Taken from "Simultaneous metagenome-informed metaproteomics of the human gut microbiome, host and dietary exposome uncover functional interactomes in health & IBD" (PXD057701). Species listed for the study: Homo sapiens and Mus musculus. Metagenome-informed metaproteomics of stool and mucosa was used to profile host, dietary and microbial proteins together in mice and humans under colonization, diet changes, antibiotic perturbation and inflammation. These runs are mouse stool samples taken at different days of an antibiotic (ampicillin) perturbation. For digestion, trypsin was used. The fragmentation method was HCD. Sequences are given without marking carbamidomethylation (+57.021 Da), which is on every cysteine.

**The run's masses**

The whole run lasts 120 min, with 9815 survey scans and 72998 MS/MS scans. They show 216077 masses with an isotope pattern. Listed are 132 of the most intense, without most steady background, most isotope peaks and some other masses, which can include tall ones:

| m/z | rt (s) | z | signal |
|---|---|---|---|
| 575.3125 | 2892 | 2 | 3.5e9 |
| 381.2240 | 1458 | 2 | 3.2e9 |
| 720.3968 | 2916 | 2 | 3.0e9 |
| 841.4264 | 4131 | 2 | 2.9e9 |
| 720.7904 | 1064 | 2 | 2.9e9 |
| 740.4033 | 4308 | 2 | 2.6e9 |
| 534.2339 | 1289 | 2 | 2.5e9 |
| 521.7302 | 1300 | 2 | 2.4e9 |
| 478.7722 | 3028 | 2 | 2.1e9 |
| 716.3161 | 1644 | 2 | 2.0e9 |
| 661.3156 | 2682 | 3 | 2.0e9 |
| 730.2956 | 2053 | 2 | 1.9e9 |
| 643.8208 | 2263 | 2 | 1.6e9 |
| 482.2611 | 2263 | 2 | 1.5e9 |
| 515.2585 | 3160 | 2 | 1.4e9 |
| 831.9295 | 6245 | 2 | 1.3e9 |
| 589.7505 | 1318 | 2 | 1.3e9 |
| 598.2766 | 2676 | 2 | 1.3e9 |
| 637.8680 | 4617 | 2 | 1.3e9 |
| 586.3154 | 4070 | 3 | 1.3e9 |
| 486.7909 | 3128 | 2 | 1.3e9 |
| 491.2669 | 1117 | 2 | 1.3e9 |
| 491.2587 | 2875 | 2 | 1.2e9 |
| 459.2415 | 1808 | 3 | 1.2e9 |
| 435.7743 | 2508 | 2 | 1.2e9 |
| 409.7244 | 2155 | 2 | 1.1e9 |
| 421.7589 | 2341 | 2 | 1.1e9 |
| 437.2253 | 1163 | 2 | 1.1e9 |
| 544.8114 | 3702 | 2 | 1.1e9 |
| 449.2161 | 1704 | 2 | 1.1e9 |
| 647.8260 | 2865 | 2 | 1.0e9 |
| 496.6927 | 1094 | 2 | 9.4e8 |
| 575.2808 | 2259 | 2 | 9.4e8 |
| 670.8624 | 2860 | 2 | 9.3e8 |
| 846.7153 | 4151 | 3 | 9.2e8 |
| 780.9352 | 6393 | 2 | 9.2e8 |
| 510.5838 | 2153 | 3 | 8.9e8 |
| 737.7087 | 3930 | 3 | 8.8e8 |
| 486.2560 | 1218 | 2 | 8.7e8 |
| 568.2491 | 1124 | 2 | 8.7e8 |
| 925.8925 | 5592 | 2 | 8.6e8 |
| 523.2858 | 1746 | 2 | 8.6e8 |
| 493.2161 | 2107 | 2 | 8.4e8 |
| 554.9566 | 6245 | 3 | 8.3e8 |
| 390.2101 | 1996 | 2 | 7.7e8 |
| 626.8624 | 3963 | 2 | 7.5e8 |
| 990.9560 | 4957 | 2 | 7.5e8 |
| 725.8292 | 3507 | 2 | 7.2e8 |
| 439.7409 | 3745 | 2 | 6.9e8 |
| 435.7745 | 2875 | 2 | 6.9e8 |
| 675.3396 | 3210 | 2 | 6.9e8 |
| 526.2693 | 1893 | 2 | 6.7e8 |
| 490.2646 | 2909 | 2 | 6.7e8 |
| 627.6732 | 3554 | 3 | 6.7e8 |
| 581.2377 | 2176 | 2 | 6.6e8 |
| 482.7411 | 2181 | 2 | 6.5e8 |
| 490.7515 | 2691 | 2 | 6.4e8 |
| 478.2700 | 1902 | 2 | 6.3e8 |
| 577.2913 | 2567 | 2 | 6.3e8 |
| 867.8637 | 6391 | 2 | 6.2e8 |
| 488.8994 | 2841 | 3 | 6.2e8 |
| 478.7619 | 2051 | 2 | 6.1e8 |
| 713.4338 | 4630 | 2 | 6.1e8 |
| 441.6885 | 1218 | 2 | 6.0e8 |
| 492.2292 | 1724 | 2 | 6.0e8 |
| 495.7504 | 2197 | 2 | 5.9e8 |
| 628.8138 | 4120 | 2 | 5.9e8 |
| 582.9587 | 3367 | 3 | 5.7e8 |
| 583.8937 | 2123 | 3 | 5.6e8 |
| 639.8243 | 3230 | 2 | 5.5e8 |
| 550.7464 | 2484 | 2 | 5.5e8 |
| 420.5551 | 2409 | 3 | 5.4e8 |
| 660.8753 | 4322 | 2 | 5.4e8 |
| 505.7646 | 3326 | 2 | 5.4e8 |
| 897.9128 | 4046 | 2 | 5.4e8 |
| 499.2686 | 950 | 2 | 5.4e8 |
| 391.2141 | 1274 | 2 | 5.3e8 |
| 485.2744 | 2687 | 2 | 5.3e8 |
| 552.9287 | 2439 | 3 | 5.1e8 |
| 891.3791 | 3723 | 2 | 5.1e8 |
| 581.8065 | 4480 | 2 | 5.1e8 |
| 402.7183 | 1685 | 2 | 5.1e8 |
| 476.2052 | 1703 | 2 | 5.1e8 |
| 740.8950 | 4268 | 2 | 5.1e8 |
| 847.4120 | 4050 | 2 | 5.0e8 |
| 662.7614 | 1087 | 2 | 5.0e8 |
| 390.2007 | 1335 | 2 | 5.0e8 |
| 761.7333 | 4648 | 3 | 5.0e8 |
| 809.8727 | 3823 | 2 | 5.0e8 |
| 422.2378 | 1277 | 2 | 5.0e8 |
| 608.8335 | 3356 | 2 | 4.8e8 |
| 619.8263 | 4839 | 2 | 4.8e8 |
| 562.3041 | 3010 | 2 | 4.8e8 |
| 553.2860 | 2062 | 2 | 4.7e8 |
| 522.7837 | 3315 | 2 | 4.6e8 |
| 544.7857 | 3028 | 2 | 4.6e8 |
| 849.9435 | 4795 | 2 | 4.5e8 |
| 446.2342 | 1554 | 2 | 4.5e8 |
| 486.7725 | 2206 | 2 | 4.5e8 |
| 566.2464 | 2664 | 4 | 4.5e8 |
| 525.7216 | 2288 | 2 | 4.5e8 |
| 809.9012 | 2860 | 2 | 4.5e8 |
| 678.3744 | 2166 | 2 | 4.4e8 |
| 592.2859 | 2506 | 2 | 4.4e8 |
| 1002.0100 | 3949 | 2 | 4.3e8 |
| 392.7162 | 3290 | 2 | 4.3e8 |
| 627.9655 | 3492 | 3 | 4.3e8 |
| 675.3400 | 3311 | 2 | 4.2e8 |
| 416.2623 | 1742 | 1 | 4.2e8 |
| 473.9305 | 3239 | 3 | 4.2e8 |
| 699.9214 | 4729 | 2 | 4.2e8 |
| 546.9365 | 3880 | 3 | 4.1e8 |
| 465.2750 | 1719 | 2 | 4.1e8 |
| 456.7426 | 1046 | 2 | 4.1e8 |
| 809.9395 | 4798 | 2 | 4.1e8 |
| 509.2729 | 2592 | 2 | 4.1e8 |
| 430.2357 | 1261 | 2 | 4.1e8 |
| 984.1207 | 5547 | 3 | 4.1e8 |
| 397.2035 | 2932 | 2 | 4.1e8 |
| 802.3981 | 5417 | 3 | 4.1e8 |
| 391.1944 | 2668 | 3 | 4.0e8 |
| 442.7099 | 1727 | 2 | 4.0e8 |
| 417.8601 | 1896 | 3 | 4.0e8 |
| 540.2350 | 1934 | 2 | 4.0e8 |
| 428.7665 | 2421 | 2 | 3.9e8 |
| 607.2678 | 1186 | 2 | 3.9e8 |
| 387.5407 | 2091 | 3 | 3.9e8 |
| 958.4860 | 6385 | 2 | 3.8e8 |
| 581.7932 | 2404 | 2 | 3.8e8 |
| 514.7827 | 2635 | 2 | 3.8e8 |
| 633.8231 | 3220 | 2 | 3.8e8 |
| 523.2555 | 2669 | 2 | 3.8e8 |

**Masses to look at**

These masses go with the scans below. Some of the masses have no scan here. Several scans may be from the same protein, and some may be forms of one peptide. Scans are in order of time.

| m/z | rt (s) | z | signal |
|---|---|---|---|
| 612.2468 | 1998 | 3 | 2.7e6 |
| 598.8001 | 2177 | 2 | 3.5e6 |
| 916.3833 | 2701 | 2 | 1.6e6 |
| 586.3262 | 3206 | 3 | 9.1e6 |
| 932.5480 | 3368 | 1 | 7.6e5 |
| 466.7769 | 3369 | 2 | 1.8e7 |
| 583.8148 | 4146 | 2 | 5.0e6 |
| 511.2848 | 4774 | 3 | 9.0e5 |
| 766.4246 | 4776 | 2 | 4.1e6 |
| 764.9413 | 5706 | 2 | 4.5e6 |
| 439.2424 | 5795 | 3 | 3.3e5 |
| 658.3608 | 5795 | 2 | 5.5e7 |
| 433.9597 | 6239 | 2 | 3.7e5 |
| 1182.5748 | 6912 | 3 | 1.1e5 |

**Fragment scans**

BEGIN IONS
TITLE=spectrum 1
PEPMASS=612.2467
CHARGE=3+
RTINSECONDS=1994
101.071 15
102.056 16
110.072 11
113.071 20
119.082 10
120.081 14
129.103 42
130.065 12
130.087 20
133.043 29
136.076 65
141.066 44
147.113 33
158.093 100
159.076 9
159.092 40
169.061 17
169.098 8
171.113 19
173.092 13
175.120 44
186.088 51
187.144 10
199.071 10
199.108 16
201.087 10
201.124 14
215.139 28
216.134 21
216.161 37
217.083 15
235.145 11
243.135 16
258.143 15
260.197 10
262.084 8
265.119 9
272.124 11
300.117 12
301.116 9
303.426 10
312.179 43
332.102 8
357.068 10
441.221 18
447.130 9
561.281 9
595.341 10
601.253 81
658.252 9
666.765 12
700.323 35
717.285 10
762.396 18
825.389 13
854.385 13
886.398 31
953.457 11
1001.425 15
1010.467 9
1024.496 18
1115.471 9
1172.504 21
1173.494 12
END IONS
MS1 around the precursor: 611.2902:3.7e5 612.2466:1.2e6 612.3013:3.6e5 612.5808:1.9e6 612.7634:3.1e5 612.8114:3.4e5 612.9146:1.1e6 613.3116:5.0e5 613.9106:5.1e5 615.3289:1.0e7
Peptide: NADTTCGNDWVCEHR [0.99]
Protein: Pancreatic alpha-amylase 2a5 (Amy2a5, P00688, Mus musculus)
Assigned peaks: E immonium at 102.056; H immonium at 110.072; C(cam) immonium at 133.043; a2 at 158.093; W immonium at 159.092; b2-NH3 at 169.061; y1 at 175.120; b2 at 186.088; internal-DT-H2O at 199.071; internal-DT at 217.083; internal-TC at 262.084; b3 at 301.116; y2 at 312.179; internal-CGN at 332.102; y3 at 441.221; internal-CGND at 447.130; y4 at 601.253; y10-NH3 2+ at 658.252; y10 2+ at 666.765; y5 at 700.323; y11 2+ at 717.285; y6 at 886.398; y7 at 1001.425; y8 at 1115.471; y9 at 1172.504

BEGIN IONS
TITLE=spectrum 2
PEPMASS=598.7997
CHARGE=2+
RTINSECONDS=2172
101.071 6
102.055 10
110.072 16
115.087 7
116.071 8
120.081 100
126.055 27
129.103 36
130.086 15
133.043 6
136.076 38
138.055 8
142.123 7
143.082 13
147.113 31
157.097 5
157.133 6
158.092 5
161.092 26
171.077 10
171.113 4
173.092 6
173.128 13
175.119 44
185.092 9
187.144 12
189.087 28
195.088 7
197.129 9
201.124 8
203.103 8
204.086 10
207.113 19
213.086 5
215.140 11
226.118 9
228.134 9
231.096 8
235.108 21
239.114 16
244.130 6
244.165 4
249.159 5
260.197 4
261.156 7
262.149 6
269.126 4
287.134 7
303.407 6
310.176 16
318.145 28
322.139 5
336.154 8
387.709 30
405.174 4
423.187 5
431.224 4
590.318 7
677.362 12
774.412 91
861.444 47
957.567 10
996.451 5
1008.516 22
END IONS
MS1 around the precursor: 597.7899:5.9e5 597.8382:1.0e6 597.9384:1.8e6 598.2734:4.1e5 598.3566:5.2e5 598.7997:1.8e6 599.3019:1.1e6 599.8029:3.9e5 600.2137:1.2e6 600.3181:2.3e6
Peptide: TSFSPSSQLSR [0.99]
Protein: RIKEN cDNA 2010106E10 gene (2010106E10Rik, A2ANY3, Mus musculus)
Assigned peaks: Q immonium at 101.071; F immonium at 120.081; internal-SP-CO at 157.097; y1-NH3 at 158.092; a2 at 161.092; b2-H2O at 171.077; internal-LS-CO at 173.128; y1 at 175.119; internal-SP at 185.092; b2 at 189.087; internal-LS at 201.124; internal-SF-CO at 207.113; internal-SF at 235.108; y2 at 262.149; b3-H2O at 318.145; internal-SFS at 322.139; b3 at 336.154; y7 2+ at 387.709; b4-H2O at 405.174; b4 at 423.187; y8 2+ at 431.224; y5 at 590.318; y6 at 677.362; y7 at 774.412; y8 at 861.444; y9 at 1008.516

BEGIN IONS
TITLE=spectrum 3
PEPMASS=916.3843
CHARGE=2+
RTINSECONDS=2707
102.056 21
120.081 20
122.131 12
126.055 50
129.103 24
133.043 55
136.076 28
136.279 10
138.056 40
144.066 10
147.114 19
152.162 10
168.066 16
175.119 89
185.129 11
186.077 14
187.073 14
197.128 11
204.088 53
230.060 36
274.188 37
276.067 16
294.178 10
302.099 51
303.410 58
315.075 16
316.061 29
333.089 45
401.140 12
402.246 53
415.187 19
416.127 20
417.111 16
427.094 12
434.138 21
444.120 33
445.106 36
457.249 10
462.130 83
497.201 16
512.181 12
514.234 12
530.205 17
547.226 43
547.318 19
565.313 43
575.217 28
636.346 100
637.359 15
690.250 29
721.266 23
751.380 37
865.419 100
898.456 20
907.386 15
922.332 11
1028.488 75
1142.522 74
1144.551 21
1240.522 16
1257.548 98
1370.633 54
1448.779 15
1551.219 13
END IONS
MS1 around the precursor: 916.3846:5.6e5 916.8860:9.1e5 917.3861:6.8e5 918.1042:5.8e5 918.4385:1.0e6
Peptide: CN(deam)GEIDNYNDAYQVR [0.99]
Protein: Pancreatic alpha-amylase 2a5 (Amy2a5, P00688, Mus musculus)
Assigned peaks: E immonium at 102.056; a1 at 133.043; Y immonium at 136.076; y1 at 175.119; internal-GE at 187.073; y2 at 274.188; b2 at 276.067; internal-N(deam)GE at 302.099; b3-H2O at 315.075; b3-NH3 at 316.061; b3 at 333.089; y3 at 402.246; internal-N(deam)GEI at 415.187; a4 at 434.138; b4-H2O at 444.120; b4-NH3 at 445.106; b4 at 462.130; y4 at 565.313; b5 at 575.217; y5 at 636.346; b6 at 690.250; y6 at 751.380; y7 at 865.419; precursor-H2O 2+ at 907.386; y8 at 1028.488; y9 at 1142.522; y10-NH3 at 1240.522; y10 at 1257.548; y11 at 1370.633

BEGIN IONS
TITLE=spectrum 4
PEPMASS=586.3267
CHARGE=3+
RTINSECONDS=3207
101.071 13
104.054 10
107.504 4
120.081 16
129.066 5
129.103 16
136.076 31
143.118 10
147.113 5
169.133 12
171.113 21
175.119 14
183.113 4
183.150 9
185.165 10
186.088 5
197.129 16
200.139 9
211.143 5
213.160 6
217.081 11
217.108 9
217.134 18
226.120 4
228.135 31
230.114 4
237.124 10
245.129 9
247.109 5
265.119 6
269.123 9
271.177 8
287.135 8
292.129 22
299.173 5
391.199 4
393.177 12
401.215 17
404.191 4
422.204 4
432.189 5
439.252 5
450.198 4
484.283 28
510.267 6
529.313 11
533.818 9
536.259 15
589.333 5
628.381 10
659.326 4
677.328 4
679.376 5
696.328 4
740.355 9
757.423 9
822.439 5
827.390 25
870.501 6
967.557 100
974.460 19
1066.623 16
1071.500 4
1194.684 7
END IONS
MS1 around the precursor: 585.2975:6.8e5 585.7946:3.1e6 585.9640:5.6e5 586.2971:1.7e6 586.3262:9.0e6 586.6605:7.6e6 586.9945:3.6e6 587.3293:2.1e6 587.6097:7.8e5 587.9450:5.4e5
Peptide: no peptide assigned

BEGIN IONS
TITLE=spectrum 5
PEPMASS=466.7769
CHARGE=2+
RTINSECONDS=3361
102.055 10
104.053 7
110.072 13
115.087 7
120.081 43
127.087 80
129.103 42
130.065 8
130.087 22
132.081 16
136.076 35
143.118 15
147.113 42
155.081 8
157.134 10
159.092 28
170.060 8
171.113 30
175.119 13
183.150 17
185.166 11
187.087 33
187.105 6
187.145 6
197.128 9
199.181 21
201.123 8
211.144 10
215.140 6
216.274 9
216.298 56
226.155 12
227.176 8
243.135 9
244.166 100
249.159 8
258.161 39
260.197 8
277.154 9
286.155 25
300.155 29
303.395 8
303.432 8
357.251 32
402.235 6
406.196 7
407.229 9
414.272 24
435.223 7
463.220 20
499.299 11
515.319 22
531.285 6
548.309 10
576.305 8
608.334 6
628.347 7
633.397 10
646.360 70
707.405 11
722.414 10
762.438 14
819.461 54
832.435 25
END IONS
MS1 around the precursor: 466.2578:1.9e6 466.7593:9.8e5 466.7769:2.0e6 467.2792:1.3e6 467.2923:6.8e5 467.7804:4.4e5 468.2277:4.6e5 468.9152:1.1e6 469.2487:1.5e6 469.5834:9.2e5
Peptide: IGELYLPK [0.99]
Protein: Serine protease inhibitor A3M (Serpina3m, Q03734, Mus musculus) (or a close relative)
Assigned peaks: E immonium at 102.055; y1-H2O at 129.103; y1-NH3 at 130.087; Y immonium at 136.076; a2 at 143.118; y1 at 147.113; b2 at 171.113; y2-H2O at 226.155; y2 at 244.166; b3 at 300.155; y3 at 357.251; internal-ELY at 406.196; internal-GELY at 463.220; a5 at 548.309; b5 at 576.305; y5 at 633.397; y6 at 762.438; y7 at 819.461

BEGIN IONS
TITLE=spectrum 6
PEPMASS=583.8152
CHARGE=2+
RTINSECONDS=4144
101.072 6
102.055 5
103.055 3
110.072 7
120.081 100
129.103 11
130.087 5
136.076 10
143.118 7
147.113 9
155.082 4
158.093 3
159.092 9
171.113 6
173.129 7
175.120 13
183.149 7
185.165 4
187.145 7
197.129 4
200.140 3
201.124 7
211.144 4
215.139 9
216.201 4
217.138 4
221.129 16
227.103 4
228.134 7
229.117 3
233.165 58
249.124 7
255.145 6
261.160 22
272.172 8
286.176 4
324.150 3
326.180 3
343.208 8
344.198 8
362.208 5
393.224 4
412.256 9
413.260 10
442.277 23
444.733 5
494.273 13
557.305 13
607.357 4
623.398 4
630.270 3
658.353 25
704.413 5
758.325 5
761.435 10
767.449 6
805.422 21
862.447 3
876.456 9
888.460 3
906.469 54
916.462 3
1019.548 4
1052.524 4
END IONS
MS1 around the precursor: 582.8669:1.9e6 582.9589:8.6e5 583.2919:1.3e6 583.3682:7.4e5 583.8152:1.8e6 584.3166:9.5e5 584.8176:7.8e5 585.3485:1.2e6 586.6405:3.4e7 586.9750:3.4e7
Peptide: FLTFTDVAPR [0.99]
Protein: Diamine oxidase [copper-containing] (Aoc1, Q8JZQ5, Mus musculus)
Assigned peaks: F immonium at 120.081; internal-VA-CO at 143.118; y1-NH3 at 158.093; internal-VA at 171.113; y1 at 175.120; internal-LT-CO at 187.145; internal-LT-H2O at 197.129; internal-LT at 215.139; internal-TF-CO at 221.129; a2 at 233.165; internal-TF at 249.124; y2-NH3 at 255.145; b2 at 261.160; y2 at 272.172; y3-NH3 at 326.180; y3 at 343.208; b3-H2O at 344.198; b3 at 362.208; y4 at 442.277; y8-H2O 2+ at 444.733; y5 at 557.305; y6 at 658.353; y7 at 805.422; y8-H2O at 888.460; y8 at 906.469; y9 at 1019.548
Looks chimeric with: FSHSGNQLDGPITAFR [z=3] - y3 at 393.224; y4 at 494.273; y5 at 607.357; y6 at 704.413; b7 at 758.325; y7 at 761.435; y8 at 876.456

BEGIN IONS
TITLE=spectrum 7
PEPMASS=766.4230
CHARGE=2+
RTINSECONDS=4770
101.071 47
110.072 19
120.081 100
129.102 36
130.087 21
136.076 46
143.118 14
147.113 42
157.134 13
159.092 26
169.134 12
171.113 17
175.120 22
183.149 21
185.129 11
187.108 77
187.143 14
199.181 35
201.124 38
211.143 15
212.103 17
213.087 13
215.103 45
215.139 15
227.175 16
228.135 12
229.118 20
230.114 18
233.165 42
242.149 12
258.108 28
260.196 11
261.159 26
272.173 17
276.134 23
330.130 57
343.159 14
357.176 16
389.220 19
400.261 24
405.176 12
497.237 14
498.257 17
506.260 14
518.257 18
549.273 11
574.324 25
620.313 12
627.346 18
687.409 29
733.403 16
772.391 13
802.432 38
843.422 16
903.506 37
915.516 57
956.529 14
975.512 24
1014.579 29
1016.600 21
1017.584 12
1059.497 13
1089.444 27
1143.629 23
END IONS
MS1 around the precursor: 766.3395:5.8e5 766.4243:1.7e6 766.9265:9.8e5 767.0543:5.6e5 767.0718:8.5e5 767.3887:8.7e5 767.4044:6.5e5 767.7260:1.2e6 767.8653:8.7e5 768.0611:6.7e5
Peptide: IFQEVIDLGGEAIK [0.99]
Protein: Pancreatic alpha-amylase 2a5 (Amy2a5, P00688, Mus musculus)
Assigned peaks: Q immonium at 101.071; F immonium at 120.081; y1-H2O at 129.102; y1-NH3 at 130.087; y1 at 147.113; internal-LGG at 228.135; a2 at 233.165; internal-GEA at 258.108; y2 at 260.196; b2 at 261.159; internal-DLGG at 343.159; internal-QEV at 357.176; b3 at 389.220; internal-FQE at 405.176; b4 at 518.257; y6 at 574.324; y12-H2O 2+ at 627.346; y7 at 687.409; y8 at 802.432; y9 at 915.516; y10 at 1014.579; y11 at 1143.629

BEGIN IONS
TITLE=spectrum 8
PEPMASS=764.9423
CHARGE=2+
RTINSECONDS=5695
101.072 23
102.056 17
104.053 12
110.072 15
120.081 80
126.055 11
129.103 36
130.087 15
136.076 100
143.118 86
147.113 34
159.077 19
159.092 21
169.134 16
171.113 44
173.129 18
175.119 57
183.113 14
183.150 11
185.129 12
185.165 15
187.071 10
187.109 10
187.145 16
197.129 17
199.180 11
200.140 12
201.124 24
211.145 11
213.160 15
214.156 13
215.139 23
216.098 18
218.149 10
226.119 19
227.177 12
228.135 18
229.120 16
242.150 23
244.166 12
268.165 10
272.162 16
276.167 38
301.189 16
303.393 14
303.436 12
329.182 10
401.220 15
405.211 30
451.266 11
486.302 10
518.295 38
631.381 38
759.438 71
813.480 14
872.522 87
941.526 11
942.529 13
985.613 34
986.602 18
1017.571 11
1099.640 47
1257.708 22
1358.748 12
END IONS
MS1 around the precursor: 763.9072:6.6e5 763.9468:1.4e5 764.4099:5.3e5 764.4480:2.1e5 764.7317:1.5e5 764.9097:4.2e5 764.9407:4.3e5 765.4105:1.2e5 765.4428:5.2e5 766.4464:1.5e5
Peptide: unknown

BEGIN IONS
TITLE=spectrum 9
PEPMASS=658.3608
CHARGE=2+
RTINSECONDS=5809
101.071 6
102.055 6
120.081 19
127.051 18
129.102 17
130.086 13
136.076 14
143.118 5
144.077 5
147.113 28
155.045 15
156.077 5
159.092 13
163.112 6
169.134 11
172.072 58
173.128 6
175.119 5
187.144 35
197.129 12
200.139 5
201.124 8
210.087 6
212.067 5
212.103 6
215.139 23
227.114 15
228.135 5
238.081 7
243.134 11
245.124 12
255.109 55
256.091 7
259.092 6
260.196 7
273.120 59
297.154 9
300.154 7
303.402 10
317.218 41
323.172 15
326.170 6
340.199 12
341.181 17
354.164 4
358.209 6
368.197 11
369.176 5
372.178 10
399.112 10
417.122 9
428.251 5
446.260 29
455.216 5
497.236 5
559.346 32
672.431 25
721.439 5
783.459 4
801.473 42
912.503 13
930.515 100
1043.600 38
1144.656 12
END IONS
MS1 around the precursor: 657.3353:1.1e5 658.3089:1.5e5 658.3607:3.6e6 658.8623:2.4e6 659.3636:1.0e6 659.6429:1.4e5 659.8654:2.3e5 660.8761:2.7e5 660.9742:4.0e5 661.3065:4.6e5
Peptide: GNTLEEILEGLK [0.99]
Protein: Serine protease inhibitor A3M (Serpina3m, Q03734, Mus musculus) (or a close relative)
Assigned peaks: E immonium at 102.055; y1-H2O at 129.102; y1-NH3 at 130.086; a2 at 144.077; y1 at 147.113; b2-NH3 at 155.045; b2 at 172.072; internal-TL-CO at 187.144; internal-TL-H2O at 197.129; internal-TL at 215.139; internal-LE at 243.134; a3 at 245.124; b3-H2O at 255.109; b3-NH3 at 256.091; internal-EE at 259.092; y2 at 260.196; b3 at 273.120; internal-LEG at 300.154; y3 at 317.218; internal-LEE-H2O at 354.164; b4-H2O at 368.197; b4-NH3 at 369.176; internal-LEE at 372.178; y4-H2O at 428.251; y4 at 446.260; b5-H2O at 497.236; y5 at 559.346; y6 at 672.431; y7-H2O at 783.459; y7 at 801.473; y8-H2O at 912.503; y8 at 930.515; y9 at 1043.600; y10 at 1144.656

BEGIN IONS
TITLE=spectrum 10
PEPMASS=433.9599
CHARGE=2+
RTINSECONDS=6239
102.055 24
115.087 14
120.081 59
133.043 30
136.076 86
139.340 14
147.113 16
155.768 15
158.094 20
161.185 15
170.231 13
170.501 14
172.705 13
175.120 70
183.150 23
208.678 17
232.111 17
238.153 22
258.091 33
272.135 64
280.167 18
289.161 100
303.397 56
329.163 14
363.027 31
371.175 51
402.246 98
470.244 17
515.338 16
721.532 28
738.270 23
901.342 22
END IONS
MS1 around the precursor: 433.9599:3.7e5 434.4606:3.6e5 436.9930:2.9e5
Peptide: unassigned

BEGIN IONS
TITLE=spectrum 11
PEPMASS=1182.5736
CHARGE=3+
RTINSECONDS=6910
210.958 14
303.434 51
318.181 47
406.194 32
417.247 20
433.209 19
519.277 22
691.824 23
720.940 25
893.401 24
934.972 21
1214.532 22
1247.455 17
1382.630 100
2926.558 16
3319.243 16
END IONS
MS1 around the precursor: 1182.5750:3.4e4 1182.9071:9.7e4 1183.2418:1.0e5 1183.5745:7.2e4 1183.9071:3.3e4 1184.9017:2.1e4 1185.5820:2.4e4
Peptide: GFIVFNNDDWALSATLQTGLPAGTYCDVISGDK [0.60]
Protein: Pancreatic alpha-amylase 2a5 (Amy2a5, P00688, Mus musculus), if the peptide is right
Assigned peaks: b3 at 318.181; y4 at 406.194; b4 at 417.247; y5 at 519.277; y13 2+ at 691.824; y8 at 893.401; y11 at 1214.532; y13 at 1382.630

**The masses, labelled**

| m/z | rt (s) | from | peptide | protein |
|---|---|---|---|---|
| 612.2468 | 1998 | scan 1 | NADTTCGNDWVCEHR | Amy2a5 |
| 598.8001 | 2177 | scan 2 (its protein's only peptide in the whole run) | TSFSPSSQLSR | RIKEN cDNA 2010106E10 gene (A2ANY3) (rests on one peptide) |
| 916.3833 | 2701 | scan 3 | CN(deam)GEIDNYNDAYQVR | Amy2a5 |
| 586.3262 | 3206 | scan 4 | unknown | - |
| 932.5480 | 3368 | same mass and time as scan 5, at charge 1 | IGELYLPK | Serpina3m (or a close relative) |
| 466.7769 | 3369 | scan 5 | IGELYLPK | Serpina3m (or a close relative) |
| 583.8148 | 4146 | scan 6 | FLTFTDVAPR | Aoc1 |
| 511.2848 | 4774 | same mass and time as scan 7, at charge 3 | IFQEVIDLGGEAIK | Amy2a5 |
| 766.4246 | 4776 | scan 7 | IFQEVIDLGGEAIK | Amy2a5 |
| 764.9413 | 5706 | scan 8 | unknown | - |
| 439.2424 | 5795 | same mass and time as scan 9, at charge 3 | GNTLEEILEGLK | Serpina3m (or a close relative) |
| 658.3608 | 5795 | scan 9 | GNTLEEILEGLK | Serpina3m (or a close relative) |
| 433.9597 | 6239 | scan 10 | unknown | - |
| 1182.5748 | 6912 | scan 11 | GFIVFNNDDWALSATLQTGLPAGTYCDVISGDK (uncertain) | Amy2a5, if the peptide is right |

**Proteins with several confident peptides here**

- Scans 1, 3 and 7: 3 peptides of Pancreatic alpha-amylase 2a5 (Amy2a5, P00688, Mus musculus). These scans cover residues 156-170, 242-255 and 385-399 of its 508 residues. Scan 11 may belong here too.
- Scans 5 and 9: 2 peptides of Serine protease inhibitor A3M (Serpina3m, Q03734, Mus musculus). These scans cover residues 91-102 and 306-313 of its 418 residues. Each could also come from a close relative.